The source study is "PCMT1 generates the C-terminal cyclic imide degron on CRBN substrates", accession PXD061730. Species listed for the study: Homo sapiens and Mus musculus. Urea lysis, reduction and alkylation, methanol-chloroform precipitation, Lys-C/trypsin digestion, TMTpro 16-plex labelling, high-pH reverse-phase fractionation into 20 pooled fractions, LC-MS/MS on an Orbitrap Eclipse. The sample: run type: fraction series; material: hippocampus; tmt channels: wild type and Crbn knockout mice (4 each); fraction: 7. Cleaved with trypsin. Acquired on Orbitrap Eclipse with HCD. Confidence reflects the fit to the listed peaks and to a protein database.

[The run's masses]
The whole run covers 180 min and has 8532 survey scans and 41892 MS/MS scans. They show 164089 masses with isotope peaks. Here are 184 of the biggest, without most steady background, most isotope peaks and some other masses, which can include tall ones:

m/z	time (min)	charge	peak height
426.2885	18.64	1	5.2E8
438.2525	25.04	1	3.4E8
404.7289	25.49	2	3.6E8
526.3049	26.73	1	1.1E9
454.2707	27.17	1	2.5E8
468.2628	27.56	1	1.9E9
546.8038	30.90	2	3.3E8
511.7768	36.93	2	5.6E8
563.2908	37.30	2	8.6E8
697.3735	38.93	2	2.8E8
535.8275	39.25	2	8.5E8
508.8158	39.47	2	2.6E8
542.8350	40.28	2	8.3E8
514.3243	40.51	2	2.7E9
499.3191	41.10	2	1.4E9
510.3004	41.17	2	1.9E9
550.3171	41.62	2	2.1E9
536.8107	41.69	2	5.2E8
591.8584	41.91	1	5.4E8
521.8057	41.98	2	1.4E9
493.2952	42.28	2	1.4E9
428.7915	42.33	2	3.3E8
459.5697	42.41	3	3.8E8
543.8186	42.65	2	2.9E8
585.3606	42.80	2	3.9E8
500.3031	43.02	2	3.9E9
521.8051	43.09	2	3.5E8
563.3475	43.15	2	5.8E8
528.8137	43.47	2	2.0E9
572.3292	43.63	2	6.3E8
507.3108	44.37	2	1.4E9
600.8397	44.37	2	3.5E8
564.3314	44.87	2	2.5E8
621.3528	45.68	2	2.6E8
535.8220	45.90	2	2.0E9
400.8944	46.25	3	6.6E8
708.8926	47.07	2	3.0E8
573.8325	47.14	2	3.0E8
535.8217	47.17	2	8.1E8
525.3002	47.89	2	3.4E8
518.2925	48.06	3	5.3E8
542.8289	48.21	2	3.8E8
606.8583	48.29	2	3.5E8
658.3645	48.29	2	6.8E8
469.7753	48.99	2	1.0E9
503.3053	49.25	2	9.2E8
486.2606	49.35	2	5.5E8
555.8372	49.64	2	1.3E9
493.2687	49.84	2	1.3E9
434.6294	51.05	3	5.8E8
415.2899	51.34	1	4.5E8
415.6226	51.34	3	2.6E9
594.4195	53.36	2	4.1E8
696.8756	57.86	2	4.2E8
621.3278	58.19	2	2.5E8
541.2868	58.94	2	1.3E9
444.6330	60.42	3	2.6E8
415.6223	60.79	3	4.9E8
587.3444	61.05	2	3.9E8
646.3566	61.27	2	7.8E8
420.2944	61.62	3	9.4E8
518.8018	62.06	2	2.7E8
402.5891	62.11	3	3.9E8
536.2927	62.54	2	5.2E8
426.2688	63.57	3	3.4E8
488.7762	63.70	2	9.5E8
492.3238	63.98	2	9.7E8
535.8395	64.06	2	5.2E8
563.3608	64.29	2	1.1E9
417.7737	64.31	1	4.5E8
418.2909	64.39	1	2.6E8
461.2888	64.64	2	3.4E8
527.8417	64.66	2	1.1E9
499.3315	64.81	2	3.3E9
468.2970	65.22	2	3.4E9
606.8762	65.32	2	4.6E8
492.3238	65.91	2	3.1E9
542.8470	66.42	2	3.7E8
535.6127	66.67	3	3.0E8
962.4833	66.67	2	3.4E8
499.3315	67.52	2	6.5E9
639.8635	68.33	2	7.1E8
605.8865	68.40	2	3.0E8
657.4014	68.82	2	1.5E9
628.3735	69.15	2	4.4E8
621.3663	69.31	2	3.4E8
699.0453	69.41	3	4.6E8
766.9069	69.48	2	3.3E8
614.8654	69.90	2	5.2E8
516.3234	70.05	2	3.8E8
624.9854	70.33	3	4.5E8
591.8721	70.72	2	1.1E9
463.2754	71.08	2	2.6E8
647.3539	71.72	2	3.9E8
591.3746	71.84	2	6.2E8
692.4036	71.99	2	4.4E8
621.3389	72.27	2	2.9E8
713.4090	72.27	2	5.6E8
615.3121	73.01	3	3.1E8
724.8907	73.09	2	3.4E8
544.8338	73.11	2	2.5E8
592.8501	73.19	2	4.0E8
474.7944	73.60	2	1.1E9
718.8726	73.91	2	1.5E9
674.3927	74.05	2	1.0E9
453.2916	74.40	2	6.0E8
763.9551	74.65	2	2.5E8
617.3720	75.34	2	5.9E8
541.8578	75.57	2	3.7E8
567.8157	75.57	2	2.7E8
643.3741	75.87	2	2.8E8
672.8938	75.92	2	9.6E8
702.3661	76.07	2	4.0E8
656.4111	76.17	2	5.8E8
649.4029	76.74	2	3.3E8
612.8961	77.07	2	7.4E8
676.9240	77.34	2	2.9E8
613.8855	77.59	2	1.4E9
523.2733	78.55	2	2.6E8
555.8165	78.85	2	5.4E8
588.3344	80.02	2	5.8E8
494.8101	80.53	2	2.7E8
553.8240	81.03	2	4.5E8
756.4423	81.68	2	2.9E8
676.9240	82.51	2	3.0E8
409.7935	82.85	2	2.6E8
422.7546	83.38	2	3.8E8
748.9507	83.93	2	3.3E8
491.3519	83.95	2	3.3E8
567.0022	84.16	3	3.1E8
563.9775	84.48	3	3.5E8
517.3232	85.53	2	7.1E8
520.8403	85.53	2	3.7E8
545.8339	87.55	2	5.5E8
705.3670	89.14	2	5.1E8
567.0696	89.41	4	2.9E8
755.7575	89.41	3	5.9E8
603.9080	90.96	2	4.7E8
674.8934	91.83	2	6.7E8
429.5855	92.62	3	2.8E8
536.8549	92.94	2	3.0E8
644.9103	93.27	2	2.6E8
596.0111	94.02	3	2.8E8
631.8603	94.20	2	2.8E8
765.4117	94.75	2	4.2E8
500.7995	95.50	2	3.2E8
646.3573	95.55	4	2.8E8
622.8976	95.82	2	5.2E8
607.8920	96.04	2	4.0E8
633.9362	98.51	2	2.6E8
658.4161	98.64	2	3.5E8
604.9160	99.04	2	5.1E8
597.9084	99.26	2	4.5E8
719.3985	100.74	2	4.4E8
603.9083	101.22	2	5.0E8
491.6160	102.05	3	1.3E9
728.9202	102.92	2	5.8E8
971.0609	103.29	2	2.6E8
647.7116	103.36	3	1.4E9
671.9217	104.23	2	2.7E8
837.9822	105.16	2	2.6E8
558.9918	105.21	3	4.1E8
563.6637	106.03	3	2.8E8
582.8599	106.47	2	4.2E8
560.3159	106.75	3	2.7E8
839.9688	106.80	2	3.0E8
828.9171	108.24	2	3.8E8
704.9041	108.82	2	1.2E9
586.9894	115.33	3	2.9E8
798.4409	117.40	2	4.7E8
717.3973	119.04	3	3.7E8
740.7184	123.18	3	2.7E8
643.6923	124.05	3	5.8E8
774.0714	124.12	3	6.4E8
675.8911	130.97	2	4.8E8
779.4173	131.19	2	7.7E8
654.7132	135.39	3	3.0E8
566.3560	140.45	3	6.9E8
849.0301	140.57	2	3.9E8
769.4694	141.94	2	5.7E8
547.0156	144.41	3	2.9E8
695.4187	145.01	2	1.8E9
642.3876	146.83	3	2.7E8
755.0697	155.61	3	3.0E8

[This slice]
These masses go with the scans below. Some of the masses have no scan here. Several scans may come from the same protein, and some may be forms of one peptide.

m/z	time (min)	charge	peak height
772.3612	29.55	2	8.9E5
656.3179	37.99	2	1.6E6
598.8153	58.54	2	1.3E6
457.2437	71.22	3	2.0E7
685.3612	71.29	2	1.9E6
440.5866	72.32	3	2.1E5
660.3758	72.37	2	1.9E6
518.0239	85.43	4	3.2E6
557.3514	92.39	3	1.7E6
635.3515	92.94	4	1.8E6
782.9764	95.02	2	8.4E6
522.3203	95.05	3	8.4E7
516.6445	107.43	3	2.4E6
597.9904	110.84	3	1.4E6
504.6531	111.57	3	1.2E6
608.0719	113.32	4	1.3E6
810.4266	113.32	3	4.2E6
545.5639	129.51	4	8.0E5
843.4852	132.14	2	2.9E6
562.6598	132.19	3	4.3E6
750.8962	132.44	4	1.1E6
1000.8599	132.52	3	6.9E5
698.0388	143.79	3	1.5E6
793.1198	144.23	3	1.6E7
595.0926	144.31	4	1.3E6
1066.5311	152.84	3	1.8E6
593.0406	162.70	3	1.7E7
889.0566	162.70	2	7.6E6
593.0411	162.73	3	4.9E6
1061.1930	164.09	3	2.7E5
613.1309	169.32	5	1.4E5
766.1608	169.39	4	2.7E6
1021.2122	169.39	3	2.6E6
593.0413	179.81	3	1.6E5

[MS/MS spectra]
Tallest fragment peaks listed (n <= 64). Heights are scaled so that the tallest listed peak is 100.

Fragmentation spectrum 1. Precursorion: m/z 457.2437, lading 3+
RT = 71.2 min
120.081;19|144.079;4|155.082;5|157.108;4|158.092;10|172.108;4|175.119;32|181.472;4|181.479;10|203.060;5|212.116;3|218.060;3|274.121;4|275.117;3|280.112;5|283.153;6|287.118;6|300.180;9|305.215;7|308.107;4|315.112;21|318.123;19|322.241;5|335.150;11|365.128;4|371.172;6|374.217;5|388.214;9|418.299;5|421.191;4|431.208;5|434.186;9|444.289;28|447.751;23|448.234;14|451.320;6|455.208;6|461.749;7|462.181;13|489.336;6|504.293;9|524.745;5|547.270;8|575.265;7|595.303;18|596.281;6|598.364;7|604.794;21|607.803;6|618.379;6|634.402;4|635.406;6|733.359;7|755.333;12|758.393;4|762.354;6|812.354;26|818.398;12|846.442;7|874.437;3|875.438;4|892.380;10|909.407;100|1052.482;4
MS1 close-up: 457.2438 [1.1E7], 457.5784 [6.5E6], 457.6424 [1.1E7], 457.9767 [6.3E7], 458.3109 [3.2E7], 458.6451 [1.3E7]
Hits:
  (+304.21)-RPGC(+57.02)FLC(+57.02)R	near certain
Annotated peaks:
ion	m/z
immonium F	120.081
int PG	155.082
y1-18	157.108
y1-17	158.092
y1	175.119
int GC(+57.02)	218.060
int LC(+57.02)	274.121
int C(+57.02)F-28	280.112
intact tag	305.215
int C(+57.02)F	308.107
int PGC(+57.02)	315.112
y2-17	318.123
y2	335.150
int GC(+57.02)F	365.128
b4^2	388.214
int C(+57.02)FL	421.191
y3-17	431.208
y3	448.234
y7^2	455.208
b5^2	461.749
int PGC(+57.02)F	462.181
int PGC(+57.02)FL	575.265
y4	595.303
b3-17	598.364
y5	755.333
b4-17	758.393
y6	812.354
y7-17	892.380
y7	909.407

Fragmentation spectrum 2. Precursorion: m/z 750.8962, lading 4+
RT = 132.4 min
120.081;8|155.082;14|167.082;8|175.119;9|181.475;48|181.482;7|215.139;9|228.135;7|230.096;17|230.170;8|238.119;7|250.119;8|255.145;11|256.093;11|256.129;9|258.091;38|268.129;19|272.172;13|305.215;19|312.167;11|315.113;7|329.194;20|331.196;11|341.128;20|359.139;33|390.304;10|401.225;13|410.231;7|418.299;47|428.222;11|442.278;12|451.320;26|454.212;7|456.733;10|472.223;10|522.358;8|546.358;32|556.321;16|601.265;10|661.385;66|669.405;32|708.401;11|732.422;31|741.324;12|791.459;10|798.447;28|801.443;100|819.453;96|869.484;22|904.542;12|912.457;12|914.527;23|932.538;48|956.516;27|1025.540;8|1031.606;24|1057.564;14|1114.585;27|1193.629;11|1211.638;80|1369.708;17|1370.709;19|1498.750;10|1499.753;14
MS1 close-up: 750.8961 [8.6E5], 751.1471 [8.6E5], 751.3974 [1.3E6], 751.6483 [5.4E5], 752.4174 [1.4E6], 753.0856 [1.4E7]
Hits:
  (+304.21)-LQDASLVPC(+57.02)TLEGTPGTSAELNLGPR	near certain
Annotated peaks:
ion	m/z
int PG	155.082
y1	175.119
int TL	215.139
int LN	228.135
int PC(+57.02)-28	230.096
int GTP-18	238.119
y2-17	255.145
int GTP	256.129
int PC(+57.02)	258.091
y2	272.172
intact tag	305.215
y3-17	312.167
y3	329.194
int PC(+57.02)T-18	341.128
int PC(+57.02)T	359.139
a1	390.304
b1	418.299
y4	442.278
int PC(+57.02)TL	472.223
b2	546.358
y5	556.321
int PC(+57.02)TLE	601.265
b3	661.385
y6	669.405
b4	732.422
a5	791.459
y7	798.447
b5-18	801.443
b5	819.453
y8	869.484
a6	904.542
b6-18	914.527
b6	932.538
y9	956.516
b7	1031.606
y10	1057.564
y11	1114.585
y12-18	1193.629
y12	1211.638
y14	1369.708
y14 13C	1370.709
y15	1498.750
y15 13C	1499.753

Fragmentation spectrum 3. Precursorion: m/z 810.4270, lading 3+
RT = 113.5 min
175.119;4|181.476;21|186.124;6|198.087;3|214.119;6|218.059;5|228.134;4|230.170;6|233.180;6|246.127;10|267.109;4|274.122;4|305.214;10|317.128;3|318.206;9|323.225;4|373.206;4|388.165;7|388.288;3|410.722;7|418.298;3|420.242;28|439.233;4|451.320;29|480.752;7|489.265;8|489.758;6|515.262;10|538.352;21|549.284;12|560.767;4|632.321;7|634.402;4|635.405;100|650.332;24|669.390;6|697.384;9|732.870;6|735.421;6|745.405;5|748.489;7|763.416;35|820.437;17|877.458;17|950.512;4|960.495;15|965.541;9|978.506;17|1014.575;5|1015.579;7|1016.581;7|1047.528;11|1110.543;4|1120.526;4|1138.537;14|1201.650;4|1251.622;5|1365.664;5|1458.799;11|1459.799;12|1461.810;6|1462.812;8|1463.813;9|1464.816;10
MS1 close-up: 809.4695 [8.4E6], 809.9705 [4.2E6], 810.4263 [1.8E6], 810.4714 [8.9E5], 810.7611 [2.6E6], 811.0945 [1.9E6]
Hits:
  (+304.21)-N(+0.98)ETLGGTC(+57.02)LNVGC(+57.02)IPSK(+304.21)	near certain
Annotated peaks:
ion	m/z
int NV-28	186.124
int NV	214.119
int GC(+57.02)	218.059
int LN	228.134
int C(+57.02)L-28	246.127
int C(+57.02)L	274.122
intact tag	305.214
int VGC(+57.02)	317.128
y3^2	318.206
int C(+57.02)LN	388.165
b1	420.242
y1	451.320
y2	538.352
b2	549.284
b3-18	632.321
y3	635.405
b3	650.332
a4	735.421
b4-18	745.405
y4	748.489
b4	763.416
b5	820.437
b6	877.458
a7	950.512
b7-18	960.495
y6	965.541
b7	978.506
a8	1110.543
b8-18	1120.526
b8	1138.537
b9	1251.622
b10	1365.664

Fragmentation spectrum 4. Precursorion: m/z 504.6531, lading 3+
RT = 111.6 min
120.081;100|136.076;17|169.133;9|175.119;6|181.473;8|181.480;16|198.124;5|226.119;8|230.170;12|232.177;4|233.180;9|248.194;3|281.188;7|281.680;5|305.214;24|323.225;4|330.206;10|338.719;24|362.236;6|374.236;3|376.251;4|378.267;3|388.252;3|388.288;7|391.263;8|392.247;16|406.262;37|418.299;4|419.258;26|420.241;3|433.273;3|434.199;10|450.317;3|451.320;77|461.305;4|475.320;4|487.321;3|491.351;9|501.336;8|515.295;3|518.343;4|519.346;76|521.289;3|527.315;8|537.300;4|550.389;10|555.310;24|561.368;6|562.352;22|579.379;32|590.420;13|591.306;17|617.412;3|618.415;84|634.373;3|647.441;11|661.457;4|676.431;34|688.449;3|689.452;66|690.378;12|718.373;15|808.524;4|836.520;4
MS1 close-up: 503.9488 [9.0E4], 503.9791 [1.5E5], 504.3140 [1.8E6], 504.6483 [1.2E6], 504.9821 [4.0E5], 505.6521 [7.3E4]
Hits:
  (+304.21)-TLVAFPQK(+304.21)	near certain
Annotated peaks:
ion	m/z
immonium F	120.081
int PQ-28	198.124
int PQ	226.119
y2-17^2	281.680
intact tag	305.214
y3-17^2	330.206
y3^2	338.719
a1	378.267
b1	406.262
y1	451.320
a2	491.351
b2-18	501.336
b2	519.346
y2-18	561.368
y2-17	562.352
y2	579.379
a3	590.420
b3	618.415
a4	661.457
y3	676.431
b4	689.452
a5	808.524
b5	836.520

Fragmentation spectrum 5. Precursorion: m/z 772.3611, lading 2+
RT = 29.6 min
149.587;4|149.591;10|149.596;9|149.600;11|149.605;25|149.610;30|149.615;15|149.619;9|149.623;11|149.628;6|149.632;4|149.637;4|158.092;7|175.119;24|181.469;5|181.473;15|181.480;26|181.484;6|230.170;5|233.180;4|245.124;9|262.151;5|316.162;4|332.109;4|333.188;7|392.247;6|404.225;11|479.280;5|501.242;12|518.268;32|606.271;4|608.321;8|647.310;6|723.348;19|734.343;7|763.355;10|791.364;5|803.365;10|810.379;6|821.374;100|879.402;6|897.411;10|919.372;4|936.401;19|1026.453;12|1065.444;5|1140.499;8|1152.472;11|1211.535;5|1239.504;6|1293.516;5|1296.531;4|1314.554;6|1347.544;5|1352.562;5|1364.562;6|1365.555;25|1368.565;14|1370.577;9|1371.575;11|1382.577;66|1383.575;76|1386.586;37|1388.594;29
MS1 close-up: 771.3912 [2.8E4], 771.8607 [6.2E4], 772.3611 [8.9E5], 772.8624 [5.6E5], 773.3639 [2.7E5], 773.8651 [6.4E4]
Hits:
  (+304.21)-SSEDSSENAASR	near certain
Annotated peaks:
ion	m/z
y1-17	158.092
y1	175.119
y2-17	245.124
y2	262.151
y3-17	316.162
int SED	332.109
y3	333.188
b1	392.247
y4	404.225
b2	479.280
y5-17	501.242
y5	518.268
b3	608.321
y6	647.310
b4	723.348
y7	734.343
precursor-18^2	763.355
y8-18	803.365
b5	810.379
y8	821.374
b6-18	879.402
b6	897.411
y9-17	919.372
y9	936.401
b7	1026.453
y10	1065.444
b8	1140.499
y11	1152.472
b9	1211.535

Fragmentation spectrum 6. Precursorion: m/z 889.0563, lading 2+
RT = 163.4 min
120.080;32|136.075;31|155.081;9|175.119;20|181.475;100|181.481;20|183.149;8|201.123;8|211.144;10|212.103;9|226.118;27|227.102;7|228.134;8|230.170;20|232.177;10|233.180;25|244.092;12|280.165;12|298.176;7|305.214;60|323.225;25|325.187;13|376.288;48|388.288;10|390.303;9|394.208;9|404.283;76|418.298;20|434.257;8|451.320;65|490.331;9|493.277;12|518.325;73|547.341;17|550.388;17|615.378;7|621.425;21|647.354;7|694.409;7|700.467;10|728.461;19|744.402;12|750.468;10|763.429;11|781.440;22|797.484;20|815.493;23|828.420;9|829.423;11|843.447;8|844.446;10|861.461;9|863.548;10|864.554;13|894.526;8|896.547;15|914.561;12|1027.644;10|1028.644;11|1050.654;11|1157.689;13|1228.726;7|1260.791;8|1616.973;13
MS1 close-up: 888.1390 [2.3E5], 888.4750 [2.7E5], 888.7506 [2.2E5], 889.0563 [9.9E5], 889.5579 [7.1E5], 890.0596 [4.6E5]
Hits:
  (+304.21)-VNPLSVLEAVK(+304.21)	near certain
Annotated peaks:
ion	m/z
int PLS-18	280.165
int PLS	298.176
intact tag	305.214
int NPL	325.187
a1	376.288
b1	404.283
y1	451.320
a2	490.331
b2	518.325
y2	550.388
b3	615.378
y3	621.425
a4	700.467
b4	728.461
y4	750.468
b5-18	797.484
b5	815.493
y5	863.548
b6-18	896.547
b6	914.561
b7	1027.644
b7 13C	1028.644

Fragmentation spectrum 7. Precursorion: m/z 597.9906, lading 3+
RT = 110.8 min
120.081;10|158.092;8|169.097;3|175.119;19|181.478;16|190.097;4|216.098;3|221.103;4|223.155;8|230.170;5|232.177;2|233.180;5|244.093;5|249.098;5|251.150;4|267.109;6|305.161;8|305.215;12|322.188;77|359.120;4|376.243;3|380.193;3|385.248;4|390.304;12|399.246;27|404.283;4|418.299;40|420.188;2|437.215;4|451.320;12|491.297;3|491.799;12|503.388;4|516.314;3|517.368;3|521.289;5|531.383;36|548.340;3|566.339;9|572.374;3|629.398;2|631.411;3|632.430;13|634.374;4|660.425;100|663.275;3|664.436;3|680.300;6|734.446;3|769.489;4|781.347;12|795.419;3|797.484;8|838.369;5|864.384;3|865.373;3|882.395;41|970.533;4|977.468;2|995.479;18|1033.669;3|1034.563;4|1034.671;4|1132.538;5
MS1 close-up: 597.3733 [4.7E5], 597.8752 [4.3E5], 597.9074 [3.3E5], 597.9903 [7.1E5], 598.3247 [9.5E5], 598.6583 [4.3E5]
Hits:
  (+304.21)-LLEHITTNEDFR	near certain
Annotated peaks:
ion	m/z
immonium F	120.081
y1-17	158.092
y1	175.119
int TN	216.098
int HI-28	223.155
int NE	244.093
int EH-18	249.098
int HI	251.150
int EH	267.109
y2-17	305.161
intact tag	305.215
y2	322.188
int NED	359.120
int LEH	380.193
a1	390.304
b4^2	399.246
b1	418.299
y3-17	420.188
y3	437.215
a2	503.388
b2	531.383
a3	632.430
b3	660.425
y5-17	663.275
y5	680.300
a4	769.489
y6	781.347
b4	797.484
y7-18	864.384
y7-17	865.373
y7	882.395
y8-18	977.468
y8	995.479
y9	1132.538

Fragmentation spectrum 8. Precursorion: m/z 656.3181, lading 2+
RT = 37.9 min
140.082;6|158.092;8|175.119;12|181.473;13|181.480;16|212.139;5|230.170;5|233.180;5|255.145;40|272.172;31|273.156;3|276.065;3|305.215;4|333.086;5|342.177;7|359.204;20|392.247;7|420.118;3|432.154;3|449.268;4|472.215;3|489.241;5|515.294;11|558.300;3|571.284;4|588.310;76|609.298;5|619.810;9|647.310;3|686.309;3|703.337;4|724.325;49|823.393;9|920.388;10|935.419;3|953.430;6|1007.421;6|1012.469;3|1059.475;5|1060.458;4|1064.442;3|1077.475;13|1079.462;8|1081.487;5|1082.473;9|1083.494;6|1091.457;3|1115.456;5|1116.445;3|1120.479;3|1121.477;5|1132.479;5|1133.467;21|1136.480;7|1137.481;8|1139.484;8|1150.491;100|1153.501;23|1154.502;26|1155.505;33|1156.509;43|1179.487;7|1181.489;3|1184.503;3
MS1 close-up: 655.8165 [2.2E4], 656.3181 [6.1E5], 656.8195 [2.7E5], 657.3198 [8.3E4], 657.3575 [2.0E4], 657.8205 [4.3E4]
Hits: no reliable match

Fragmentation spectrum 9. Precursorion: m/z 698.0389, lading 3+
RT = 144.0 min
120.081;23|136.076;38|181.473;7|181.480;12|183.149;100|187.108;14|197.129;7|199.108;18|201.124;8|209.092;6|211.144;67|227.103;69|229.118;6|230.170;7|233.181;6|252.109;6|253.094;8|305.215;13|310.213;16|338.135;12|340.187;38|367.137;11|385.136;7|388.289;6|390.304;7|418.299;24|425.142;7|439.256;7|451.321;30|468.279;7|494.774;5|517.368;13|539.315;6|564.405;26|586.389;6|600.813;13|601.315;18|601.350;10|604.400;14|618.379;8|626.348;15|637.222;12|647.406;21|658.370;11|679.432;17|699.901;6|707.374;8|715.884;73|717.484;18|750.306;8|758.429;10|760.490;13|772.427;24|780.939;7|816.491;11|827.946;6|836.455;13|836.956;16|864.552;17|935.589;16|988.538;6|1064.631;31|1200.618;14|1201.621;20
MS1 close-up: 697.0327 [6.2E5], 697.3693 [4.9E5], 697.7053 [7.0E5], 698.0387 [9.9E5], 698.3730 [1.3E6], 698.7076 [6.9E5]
Hits:
  (+304.21)-IVSLFAEHNDLQYAAP	near certain
Annotated peaks:
ion	m/z
immonium F	120.081
immonium Y	136.076
y2	187.108
intact tag	305.215
int HND	367.137
a1	390.304
b1	418.299
b2	517.368
b3-18	586.389
b8^2	601.350
b3	604.400
b9^2	658.370
b10-17^2	707.374
b10^2	715.884
b4	717.484
b11^2	772.427
b12-17^2	827.946
b12^2	836.455
b12^2 13C	836.956
b5	864.552
b6	935.589
b7	1064.631

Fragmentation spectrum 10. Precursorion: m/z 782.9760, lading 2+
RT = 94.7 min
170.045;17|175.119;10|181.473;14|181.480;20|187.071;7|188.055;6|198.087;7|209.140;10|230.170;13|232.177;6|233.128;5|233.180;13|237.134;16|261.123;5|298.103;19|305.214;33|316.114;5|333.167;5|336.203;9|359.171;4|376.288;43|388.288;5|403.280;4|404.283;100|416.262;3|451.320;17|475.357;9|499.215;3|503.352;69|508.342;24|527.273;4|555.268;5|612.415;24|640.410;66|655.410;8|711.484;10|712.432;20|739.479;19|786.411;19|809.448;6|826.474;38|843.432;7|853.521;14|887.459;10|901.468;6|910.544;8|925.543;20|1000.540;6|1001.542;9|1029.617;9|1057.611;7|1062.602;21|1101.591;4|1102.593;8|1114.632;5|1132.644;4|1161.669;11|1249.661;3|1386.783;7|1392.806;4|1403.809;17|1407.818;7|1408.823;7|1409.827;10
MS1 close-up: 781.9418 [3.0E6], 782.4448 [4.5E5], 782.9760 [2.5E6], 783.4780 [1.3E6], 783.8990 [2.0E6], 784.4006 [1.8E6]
Hits:
  (+304.21)-VVHVNGFGK(+304.21)	near certain
Annotated peaks:
ion	m/z
int VH-28	209.140
int VH	237.134
intact tag	305.214
int VHV	336.203
a1	376.288
b1	404.283
y1	451.320
a2	475.357
b2	503.352
y2	508.342
a3	612.415
b3	640.410
y3	655.410
a4	711.484
y4	712.432
b4	739.479
y5-17	809.448
y5	826.474
b5	853.521
b6	910.544
y6	925.543
a7	1029.617
b7	1057.611
y7	1062.602
b8	1114.632
y8	1161.669

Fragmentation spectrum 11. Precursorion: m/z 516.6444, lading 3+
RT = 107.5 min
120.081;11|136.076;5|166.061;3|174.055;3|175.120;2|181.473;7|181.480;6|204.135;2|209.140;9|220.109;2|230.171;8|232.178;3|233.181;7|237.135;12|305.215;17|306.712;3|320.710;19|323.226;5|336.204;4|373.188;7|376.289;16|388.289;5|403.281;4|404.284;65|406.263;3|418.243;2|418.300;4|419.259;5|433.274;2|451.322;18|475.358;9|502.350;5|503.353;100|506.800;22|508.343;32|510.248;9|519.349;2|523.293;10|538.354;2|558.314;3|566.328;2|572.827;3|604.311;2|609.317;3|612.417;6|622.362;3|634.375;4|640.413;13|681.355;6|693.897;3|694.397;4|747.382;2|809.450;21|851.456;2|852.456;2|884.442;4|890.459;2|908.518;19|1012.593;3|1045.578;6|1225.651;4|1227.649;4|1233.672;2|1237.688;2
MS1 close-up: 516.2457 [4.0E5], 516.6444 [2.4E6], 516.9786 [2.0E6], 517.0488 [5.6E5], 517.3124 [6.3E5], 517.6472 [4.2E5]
Against scan 10, this peptide measures about 17.03 Da lighter. Recurring here: that scan's b1, b2, b3, y1 and y2. Moved by the same mass: that scan's y5 to 809.450, y6 to 908.518, y7 to 1045.578.
Hits:
  (+304.21)-VVHVN(-17.03)GFGK(+304.21)	likely
Annotated peaks:
ion	m/z
immonium F	120.081
int VH-28	209.140
int VH	237.135
intact tag	305.215
b3^2	320.710
int VHV	336.204
a1	376.289
b1	404.284
y1	451.322
a2	475.358
b2	503.353
y2	508.343
y7^2	523.293
y8^2	572.827
a3	612.417
b3	640.413
y5	809.450
y6	908.518
y7	1045.578

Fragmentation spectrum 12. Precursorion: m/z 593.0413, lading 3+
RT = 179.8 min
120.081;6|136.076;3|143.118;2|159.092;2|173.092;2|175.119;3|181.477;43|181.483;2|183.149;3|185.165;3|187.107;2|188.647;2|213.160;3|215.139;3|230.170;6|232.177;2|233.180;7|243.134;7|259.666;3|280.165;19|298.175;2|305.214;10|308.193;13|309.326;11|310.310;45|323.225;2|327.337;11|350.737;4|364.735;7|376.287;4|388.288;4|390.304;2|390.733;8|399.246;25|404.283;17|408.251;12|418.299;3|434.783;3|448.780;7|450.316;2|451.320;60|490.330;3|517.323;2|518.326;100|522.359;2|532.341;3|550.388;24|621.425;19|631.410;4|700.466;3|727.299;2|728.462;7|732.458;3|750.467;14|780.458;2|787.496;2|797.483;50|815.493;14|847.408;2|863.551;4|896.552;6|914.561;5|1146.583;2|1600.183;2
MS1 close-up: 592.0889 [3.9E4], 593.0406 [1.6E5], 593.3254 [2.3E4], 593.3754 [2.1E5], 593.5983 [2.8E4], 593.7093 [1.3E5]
Same neutral mass as scan 6, in a different charge state, but 16 min later. Recurring here: that scan's b4, b5, b6, y1, y2, y3, y4 and y5.
Hits:
  (+304.21)-VNPLSVLEAVK(+304.21)	near certain
Annotated peaks:
ion	m/z
int VL-28	185.165
int SV	187.107
int VL	213.160
int LE-28	215.139
int LE	243.134
int PLS-18	280.165
int PLS	298.175
intact tag	305.214
a1	376.287
b1	404.283
y1	451.320
a2	490.330
b2	518.326
y2	550.388
y3	621.425
a4	700.466
b4	728.462
y4-18	732.458
y4	750.467
a5	787.496
b5-18	797.483
b5	815.493
y5	863.551
b6-18	896.552
b6	914.561

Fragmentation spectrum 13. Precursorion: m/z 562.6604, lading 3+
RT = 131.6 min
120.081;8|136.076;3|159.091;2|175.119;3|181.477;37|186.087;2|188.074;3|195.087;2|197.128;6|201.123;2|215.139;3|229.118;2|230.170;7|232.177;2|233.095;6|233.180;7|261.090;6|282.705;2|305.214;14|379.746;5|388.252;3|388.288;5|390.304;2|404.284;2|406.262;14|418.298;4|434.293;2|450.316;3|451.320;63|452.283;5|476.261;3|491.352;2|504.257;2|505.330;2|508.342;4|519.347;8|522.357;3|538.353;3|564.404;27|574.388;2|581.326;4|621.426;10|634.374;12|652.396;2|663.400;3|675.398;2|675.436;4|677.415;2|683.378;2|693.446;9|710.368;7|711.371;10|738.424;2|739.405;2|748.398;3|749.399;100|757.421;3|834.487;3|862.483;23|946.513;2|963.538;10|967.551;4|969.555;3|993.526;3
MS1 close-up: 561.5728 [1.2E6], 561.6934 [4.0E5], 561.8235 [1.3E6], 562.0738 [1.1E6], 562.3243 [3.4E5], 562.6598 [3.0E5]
Hits:
  (+304.21)-TIDDIMELK(+304.21)	near certain
Annotated peaks:
ion	m/z
int ID-28	201.123
int ID	229.118
int ME-28	233.095
int ME	261.090
y2^2	282.705
intact tag	305.214
b1	406.262
y1-17	434.293
y1	451.320
a2	491.352
b2	519.347
y2	564.404
b3	634.374
y3-18	675.436
y3	693.446
b4	749.399
a5	834.487
b5	862.483
b6	993.526

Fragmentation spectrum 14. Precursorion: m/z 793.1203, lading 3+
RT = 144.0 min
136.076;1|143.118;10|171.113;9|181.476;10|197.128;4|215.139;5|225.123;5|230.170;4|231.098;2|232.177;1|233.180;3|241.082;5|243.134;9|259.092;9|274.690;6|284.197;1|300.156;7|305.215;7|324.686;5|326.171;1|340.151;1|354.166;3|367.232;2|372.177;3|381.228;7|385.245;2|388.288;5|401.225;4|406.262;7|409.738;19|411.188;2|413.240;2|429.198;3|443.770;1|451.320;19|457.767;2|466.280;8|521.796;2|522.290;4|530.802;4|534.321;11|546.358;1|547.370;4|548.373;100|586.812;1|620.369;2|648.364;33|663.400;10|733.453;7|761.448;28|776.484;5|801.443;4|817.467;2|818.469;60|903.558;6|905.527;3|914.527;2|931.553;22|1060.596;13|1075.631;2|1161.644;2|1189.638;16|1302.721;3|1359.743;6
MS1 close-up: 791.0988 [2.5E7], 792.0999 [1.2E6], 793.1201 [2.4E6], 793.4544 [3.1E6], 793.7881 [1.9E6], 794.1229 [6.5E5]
Hits:
  (+304.21)-TQNLGLEELGIELDPK(+304.21)	near certain
Annotated peaks:
ion	m/z
int LG-28	143.118
int LG	171.113
int LE-28	215.139
int LE-18	225.123
int EE-28	231.098
int EE-18	241.082
int LE	243.134
int EE	259.092
y2^2	274.690
int LGL	284.197
int GLE	300.156
intact tag	305.215
int LDP	326.171
int LEE-18	354.166
int LEE	372.177
b1	406.262
int LGLE	413.240
int GLEE	429.198
y1	451.320
b2	534.321
y2	548.373
a3	620.369
b3	648.364
y3	663.400
a4	733.453
b4	761.448
y4	776.484
b5-17	801.443
b5	818.469
a6	903.558
y5	905.527
b6-17	914.527
b6	931.553
b7	1060.596
y7	1075.631
a8	1161.644
b8	1189.638
b9	1302.721
b10	1359.743

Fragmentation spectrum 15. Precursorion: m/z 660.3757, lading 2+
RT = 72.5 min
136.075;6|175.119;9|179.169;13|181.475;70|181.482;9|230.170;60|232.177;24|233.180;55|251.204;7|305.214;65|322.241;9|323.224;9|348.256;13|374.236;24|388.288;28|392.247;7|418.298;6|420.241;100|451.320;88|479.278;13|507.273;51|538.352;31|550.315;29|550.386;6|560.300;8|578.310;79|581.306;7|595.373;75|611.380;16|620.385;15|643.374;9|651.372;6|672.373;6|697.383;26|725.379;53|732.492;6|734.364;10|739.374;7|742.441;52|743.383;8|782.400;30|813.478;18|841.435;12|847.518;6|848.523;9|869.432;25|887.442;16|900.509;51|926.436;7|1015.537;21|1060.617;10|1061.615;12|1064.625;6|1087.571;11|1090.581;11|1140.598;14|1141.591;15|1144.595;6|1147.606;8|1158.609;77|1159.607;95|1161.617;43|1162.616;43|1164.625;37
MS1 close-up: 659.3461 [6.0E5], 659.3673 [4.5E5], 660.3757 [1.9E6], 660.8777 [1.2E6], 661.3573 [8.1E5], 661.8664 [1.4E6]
Hits:
  (+304.21)-DSAFGSK(+304.21)	near certain
Annotated peaks:
ion	m/z
intact tag	305.214
a1	392.247
b1	420.241
y1	451.320
a2	479.278
b2	507.273
y2	538.352
a3	550.315
b3-18	560.300
b3	578.310
y3	595.373
precursor-18^2	651.372
a4	697.383
b4	725.379
y4	742.441
b5	782.400
y5	813.478
a6	841.435
b6	869.432
y6	900.509

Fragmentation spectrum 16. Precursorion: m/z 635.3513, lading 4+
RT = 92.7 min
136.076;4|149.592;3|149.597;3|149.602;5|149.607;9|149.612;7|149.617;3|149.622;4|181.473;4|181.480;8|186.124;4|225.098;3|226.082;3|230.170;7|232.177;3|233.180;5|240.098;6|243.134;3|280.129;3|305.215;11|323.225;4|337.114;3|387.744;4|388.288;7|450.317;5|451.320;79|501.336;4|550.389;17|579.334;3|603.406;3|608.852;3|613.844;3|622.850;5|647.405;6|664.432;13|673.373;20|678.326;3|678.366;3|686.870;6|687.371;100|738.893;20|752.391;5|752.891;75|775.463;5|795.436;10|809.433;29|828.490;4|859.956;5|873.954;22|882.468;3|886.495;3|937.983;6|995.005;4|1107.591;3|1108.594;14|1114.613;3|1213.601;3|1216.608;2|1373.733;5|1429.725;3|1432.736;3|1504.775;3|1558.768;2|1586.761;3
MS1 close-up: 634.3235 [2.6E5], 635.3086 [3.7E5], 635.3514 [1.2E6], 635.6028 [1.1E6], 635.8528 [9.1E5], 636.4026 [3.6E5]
Hits:
  (+304.21)-PVTSRPQSSEMLEQNVK(+304.21)	near certain
Annotated peaks:
ion	m/z
int LE	243.134
intact tag	305.215
y1	451.320
b2	501.336
y2	550.389
b8^2	579.334
b9-18^2	613.844
b9^2	622.850
y3-17	647.405
y3	664.432
b10-18^2	678.366
b10^2	687.371
b11^2	752.891
y4-17	775.463
b12^2	809.433
b5-17	828.490
b13^2	873.954
b14^2	937.983
b15^2	995.005
b10	1373.733
b11	1504.775

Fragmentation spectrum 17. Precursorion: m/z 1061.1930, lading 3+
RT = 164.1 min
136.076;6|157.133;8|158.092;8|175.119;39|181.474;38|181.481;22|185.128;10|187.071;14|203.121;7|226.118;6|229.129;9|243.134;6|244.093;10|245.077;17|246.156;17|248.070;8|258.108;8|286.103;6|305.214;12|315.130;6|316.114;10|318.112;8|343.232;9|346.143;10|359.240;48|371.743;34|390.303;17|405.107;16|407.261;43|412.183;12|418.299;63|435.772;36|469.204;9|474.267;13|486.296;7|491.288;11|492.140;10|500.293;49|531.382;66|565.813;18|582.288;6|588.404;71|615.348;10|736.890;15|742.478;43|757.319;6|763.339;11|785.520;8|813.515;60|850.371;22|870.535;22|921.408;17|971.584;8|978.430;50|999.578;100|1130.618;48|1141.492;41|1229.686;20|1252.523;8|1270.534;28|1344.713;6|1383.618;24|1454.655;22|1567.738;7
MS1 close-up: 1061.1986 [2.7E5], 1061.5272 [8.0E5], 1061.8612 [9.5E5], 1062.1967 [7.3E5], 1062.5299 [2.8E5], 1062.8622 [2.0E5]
Hits:
  (+304.21)-ILGPGAGEMVNEAALALEYGASC(+57.02)EDIAR	very likely
Annotated peaks:
ion	m/z
immonium Y	136.076
int AL-28	157.133
y1-17	158.092
y1	175.119
int AL	185.128
int GE	187.071
int PGA	226.118
y2-17	229.129
int LE	243.134
int NE	244.093
int ED	245.077
y2	246.156
int SC(+57.02)	248.070
int AGE	258.108
intact tag	305.214
int NEA	315.130
int GEM	318.112
y3	359.240
a1	390.303
int C(+57.02)ED	405.107
int PGAGE	412.183
b1	418.299
y4	474.267
int SC(+57.02)ED	492.140
b2	531.382
b3	588.404
b5	742.478
y6	763.339
a6	785.520
b6	813.515
y7	850.371
b7	870.535
y8	921.408
a8	971.584
y9	978.430
b8	999.578
b9	1130.618
y10	1141.492
b10	1229.686
y11-18	1252.523
y11	1270.534
y12	1383.618
y13	1454.655
y14	1567.738

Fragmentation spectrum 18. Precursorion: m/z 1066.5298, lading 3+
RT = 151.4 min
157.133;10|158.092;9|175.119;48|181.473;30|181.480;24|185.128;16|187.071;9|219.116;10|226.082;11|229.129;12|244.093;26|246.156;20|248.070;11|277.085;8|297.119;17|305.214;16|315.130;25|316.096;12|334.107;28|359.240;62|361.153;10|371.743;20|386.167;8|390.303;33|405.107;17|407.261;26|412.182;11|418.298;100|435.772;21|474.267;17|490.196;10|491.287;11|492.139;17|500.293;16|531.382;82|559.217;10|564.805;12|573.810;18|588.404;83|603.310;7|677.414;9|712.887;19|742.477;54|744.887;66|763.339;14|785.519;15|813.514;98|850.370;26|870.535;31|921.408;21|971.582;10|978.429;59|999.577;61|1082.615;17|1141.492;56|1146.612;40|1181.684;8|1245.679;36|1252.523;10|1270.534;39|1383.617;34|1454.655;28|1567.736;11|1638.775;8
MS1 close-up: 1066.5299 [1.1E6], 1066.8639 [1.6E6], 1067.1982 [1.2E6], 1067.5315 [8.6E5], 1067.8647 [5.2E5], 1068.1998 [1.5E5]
Relative to scan 17, this peptide measures about 16.01 Da heavier. Recurring here: that scan's y7, y8, y9, y10, y11, y12, y13 and y14. Shifted by that mass: that scan's b9 to 1146.612, b10 to 1245.679.
Hits:
  (+304.21)-ILGPGAGEM(+15.99)VNEAALALEYGASC(+57.02)EDIAR	near certain
Annotated peaks:
ion	m/z
int AL-28	157.133
y1-17	158.092
y1	175.119
int AL	185.128
int GE	187.071
int NE-18	226.082
y2-17	229.129
int NE	244.093
y2	246.156
int SC(+57.02)	248.070
int EM(+15.99)	277.085
int NEA-18	297.119
intact tag	305.214
int NEA	315.130
int GEM(+15.99)-18	316.096
int GEM(+15.99)	334.107
y3	359.240
int M(+15.99)VN	361.153
int NEAA	386.167
a1	390.303
int C(+57.02)ED	405.107
int PGAGE	412.182
b1	418.298
y4	474.267
int EM(+15.99)VN	490.196
int SC(+57.02)ED	492.139
b2	531.382
int PGAGEM(+15.99)	559.217
b3	588.404
y5	603.310
b5	742.477
y6	763.339
a6	785.519
b6	813.514
y7	850.370
b7	870.535
y8	921.408
a8	971.582
y9	978.429
b8	999.577
b9-64	1082.615
y10	1141.492
b9	1146.612
b10-64	1181.684
b10	1245.679
y11-18	1252.523
y11	1270.534
y12	1383.617
y13	1454.655
y14	1567.736
y15	1638.775

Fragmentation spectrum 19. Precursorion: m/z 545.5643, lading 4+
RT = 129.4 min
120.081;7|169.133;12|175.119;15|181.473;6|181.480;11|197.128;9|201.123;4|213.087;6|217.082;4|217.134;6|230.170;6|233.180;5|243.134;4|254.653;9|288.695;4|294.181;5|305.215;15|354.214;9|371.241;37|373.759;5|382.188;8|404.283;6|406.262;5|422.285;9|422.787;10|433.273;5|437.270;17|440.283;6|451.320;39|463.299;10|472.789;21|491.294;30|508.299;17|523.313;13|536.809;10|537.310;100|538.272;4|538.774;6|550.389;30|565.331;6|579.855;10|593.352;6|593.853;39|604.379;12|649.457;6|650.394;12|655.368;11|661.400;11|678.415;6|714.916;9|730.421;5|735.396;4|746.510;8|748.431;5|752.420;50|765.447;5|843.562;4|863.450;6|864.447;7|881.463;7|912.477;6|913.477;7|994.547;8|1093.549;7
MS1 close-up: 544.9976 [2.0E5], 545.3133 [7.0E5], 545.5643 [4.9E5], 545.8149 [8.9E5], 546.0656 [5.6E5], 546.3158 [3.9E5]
Hits:
  (+304.21)-WIGSETDLEPPVVK(+304.21) with an M+1 precursor	near certain
Annotated peaks:
ion	m/z
int PPV	294.181
intact tag	305.215
y4^2	373.759
y5^2	422.285
y5^2 13C	422.787
y1	451.320
a1	463.299
b1	491.294
y2	550.389
b2	604.379
y3	649.457
b3	661.400
b4-18	730.421
y4	746.510
b4	748.431
y5	843.562
b7	1093.549

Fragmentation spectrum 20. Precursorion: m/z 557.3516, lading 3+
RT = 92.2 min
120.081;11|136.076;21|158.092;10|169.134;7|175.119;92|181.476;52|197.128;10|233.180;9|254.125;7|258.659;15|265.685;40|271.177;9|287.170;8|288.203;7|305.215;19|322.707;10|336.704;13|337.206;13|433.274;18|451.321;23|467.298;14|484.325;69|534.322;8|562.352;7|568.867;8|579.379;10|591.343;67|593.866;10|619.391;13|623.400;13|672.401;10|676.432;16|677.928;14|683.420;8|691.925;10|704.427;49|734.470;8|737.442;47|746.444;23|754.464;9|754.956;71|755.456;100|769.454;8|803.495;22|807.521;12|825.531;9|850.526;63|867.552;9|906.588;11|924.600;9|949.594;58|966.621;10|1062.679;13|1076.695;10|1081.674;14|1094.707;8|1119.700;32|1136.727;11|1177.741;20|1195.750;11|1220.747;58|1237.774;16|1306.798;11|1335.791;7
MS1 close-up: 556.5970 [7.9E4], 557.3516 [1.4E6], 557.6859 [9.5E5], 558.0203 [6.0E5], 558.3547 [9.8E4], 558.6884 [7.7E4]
Hits:
  (+304.21)-QTGIVLNRPVLR	near certain
Annotated peaks:
ion	m/z
y1-17	158.092
int PV-28	169.134
y1	175.119
int PV	197.128
y2-17	271.177
y2	288.203
intact tag	305.215
b1	433.274
y4-17	467.298
y4	484.325
b2	534.322
y10^2	568.867
b3	591.343
b8^2	593.866
y11^2	619.391
y5-17	623.400
a4	676.432
b10-17^2	683.420
b10^2	691.925
b4	704.427
y6-17	737.442
y6	754.464
b5	803.495
y7-17	850.526
y7	867.552
y8-17	949.594
y8	966.621
y9-17	1062.679
y10-17	1119.700
y10	1136.727
y11-17	1220.747
y11	1237.774

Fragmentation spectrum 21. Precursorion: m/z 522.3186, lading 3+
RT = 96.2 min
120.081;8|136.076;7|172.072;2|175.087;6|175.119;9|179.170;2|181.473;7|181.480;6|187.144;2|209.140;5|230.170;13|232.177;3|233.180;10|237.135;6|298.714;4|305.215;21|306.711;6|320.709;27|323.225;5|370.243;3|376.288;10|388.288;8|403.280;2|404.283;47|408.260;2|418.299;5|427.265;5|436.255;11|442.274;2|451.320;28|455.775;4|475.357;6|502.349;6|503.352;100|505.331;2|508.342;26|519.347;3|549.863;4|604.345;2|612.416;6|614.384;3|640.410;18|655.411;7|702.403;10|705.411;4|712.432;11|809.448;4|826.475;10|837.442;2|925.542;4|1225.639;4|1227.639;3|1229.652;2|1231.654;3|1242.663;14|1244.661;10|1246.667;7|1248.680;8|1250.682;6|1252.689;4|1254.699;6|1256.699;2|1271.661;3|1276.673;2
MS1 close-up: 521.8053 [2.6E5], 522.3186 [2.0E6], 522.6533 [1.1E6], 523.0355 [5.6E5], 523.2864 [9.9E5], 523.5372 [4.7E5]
Same neutral mass as scan 10, in a different charge state, but 2 min later. The peaks in common include that scan's b2, b3, y1, y2, y3, y4, y5 and y6.
Hits:
  (+304.21)-VVHVNGFGK(+304.21)	near certain
Annotated peaks:
ion	m/z
immonium F	120.081
int NG	172.072
int VH-28	209.140
int VH	237.135
intact tag	305.215
b3^2	320.709
b4^2	370.243
a1	376.288
b1	404.283
b5^2	427.265
y1	451.320
b6^2	455.775
a2	475.357
b2	503.352
y2	508.342
a3	612.416
b3	640.410
y3	655.411
y4	712.432
y5-17	809.448
y5	826.475
y6	925.542

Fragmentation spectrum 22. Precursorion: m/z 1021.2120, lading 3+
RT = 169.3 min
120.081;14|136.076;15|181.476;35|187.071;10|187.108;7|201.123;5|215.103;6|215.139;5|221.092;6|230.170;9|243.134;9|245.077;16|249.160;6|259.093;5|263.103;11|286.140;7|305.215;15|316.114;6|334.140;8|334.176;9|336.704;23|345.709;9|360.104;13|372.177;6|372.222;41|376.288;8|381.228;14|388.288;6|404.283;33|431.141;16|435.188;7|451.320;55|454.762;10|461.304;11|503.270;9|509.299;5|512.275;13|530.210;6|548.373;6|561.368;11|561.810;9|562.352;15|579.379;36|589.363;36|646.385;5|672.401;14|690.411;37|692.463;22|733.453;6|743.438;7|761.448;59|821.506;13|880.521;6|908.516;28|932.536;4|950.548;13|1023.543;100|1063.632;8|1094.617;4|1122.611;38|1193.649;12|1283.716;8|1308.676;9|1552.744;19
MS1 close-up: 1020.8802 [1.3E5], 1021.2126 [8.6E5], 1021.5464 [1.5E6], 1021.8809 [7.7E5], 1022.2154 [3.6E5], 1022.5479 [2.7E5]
Hits:
  (+304.21)-VGQTAFDVADEDILGYLEELQK(+304.21)	near certain
Annotated peaks:
ion	m/z
immonium F	120.081
immonium Y	136.076
int AD	187.071
int DV-28	187.108
int DV	215.103
int LE-28	215.139
int GY	221.092
int LE	243.134
int DE	245.077
int EE	259.093
int FD	263.103
int DVA	286.140
intact tag	305.215
int ADE	316.114
int AFD	334.140
int LGY	334.176
int DED	360.104
int LEE	372.177
a1	376.288
b1	404.283
int ADED	431.141
int TAFD	435.188
y1	451.320
b2	461.304
a3	561.368
y2-17	562.352
y2	579.379
b3	589.363
b4-18	672.401
b4	690.411
y3	692.463
a5	733.453
b5-18	743.438
b5	761.448
y4	821.506
a6	880.521
b6	908.516
y5-18	932.536
y5	950.548
b7	1023.543
y6	1063.632
a8	1094.617
b8	1122.611
b9	1193.649
y8	1283.716
b10	1308.676
b12	1552.744

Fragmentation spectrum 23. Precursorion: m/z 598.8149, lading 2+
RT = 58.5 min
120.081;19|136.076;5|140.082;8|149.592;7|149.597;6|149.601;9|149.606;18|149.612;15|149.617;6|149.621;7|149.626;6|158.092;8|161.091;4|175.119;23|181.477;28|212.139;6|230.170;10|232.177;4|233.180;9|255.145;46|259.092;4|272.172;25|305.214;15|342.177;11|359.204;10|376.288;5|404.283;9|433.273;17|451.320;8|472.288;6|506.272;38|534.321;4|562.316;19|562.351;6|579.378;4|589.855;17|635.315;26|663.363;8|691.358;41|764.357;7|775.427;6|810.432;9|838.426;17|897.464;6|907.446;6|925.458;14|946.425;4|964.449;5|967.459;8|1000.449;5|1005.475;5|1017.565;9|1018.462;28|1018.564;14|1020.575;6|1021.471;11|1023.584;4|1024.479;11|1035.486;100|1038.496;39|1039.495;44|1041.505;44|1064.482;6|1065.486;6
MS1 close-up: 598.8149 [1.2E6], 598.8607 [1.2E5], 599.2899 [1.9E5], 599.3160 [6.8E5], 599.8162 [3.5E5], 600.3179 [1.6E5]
Hits:
  (+304.21)-QEEFSPR	near certain
Annotated peaks:
ion	m/z
immonium F	120.081
y1-17	158.092
y1	175.119
y2-17	255.145
y2	272.172
intact tag	305.214
y3-17	342.177
y3	359.204
b1	433.273
y4	506.272
a2	534.321
b2	562.316
y5	635.315
a3	663.363
b3	691.358
y6	764.357
a4	810.432
b4	838.426
a5	897.464
b5-18	907.446
b5	925.458

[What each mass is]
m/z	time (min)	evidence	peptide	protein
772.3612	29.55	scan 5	(+304.21)-SSEDSSENAASR	Ncor1
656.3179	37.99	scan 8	unlabelled	-
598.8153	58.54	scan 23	(+304.21)-QEEFSPR	Ncor1
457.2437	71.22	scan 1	(+304.21)-RPGC(+57.02)FLC(+57.02)R	Prxl2a
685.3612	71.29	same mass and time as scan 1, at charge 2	(+304.21)-RPGC(+57.02)FLC(+57.02)R	Prxl2a
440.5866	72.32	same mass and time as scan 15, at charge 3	(+304.21)-DSAFGSK(+304.21)	Ncor1
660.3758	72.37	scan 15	(+304.21)-DSAFGSK(+304.21)	Ncor1
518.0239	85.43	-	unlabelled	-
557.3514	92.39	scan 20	(+304.21)-QTGIVLNRPVLR	Sf3b2
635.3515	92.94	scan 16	(+304.21)-PVTSRPQSSEMLEQNVK(+304.21)	Ndufv3
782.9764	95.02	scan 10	(+304.21)-VVHVNGFGK(+304.21)	Dld
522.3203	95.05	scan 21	(+304.21)-VVHVNGFGK(+304.21)	Dld
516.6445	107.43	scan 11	(+304.21)-VVHVN(-17.03)GFGK(+304.21) (uncertain)	Dld, if the peptide is right
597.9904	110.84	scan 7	(+304.21)-LLEHITTNEDFR	Ppm1b
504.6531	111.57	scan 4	(+304.21)-TLVAFPQK(+304.21)	Ndufv3
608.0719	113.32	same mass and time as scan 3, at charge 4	(+304.21)-N(+0.98)ETLGGTC(+57.02)LNVGC(+57.02)IPSK(+304.21)	Dld
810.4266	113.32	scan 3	(+304.21)-N(+0.98)ETLGGTC(+57.02)LNVGC(+57.02)IPSK(+304.21)	Dld
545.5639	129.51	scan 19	(+304.21)-WIGSETDLEPPVVK(+304.21) with an M+1 precursor	Ppp1r12a
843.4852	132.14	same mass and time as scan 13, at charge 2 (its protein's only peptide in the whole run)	(+304.21)-TIDDIMELK(+304.21)	Elmod1 (rests on one peptide)
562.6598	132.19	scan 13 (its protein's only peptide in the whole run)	(+304.21)-TIDDIMELK(+304.21)	Elmod1 (rests on one peptide)
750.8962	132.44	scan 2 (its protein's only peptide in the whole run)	(+304.21)-LQDASLVPC(+57.02)TLEGTPGTSAELNLGPR	Rell2 (rests on one peptide)
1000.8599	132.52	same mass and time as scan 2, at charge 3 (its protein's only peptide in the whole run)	(+304.21)-LQDASLVPC(+57.02)TLEGTPGTSAELNLGPR	Rell2 (rests on one peptide)
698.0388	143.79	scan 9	(+304.21)-IVSLFAEHNDLQYAAP	Eif2s3x (or a close relative)
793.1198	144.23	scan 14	(+304.21)-TQNLGLEELGIELDPK(+304.21)	Dld
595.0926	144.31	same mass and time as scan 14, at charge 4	(+304.21)-TQNLGLEELGIELDPK(+304.21)	Dld
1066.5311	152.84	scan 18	(+304.21)-ILGPGAGEM(+15.99)VNEAALALEYGASC(+57.02)EDIAR	Dld
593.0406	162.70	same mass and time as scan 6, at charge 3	(+304.21)-VNPLSVLEAVK(+304.21)	Prxl2a
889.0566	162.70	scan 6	(+304.21)-VNPLSVLEAVK(+304.21)	Prxl2a
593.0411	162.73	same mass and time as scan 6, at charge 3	(+304.21)-VNPLSVLEAVK(+304.21)	Prxl2a
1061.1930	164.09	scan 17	(+304.21)-ILGPGAGEMVNEAALALEYGASC(+57.02)EDIAR	Dld
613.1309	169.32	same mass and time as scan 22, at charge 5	(+304.21)-VGQTAFDVADEDILGYLEELQK(+304.21)	Ppp1r12a
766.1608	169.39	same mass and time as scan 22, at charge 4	(+304.21)-VGQTAFDVADEDILGYLEELQK(+304.21)	Ppp1r12a
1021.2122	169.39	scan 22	(+304.21)-VGQTAFDVADEDILGYLEELQK(+304.21)	Ppp1r12a
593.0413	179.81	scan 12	(+304.21)-VNPLSVLEAVK(+304.21)	Prxl2a

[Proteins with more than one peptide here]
- Scans 1, 6 and 12: 2 peptides of Peroxiredoxin-like 2A (Prxl2a, Q9CYH2). These scans cover residues 71-78 and 196-206 of its 218 residues.
- Scans 3, 10, 14, 17, 18 and 21: 4 peptides of Dihydrolipoyl dehydrogenase, mitochondrial (Dld, O08749). These scans cover residues 73-89, 147-155, 319-334 and 455-482 of its 509 residues. Scan 11 may belong here too.
- Scans 4 and 16: 2 peptides of NADH dehydrogenase (Ubiquinone) flavoprotein 3 (Ndufv3, Q91WP8). These scans cover residues 120-127 and 247-263 of its 469 residues.
- Scans 5, 15 and 23: 3 peptides of Nuclear receptor corepressor 1 (Ncor1, Q5RIM6). These scans cover residues 147-153, 749-760 and 1119-1125 of its 2454 residues.
- Scans 19 and 22: 2 peptides of Protein phosphatase 1 regulatory subunit 12A (Ppp1r12a, Q9DBR7). These scans cover residues 17-30 and 264-285 of its 1029 residues.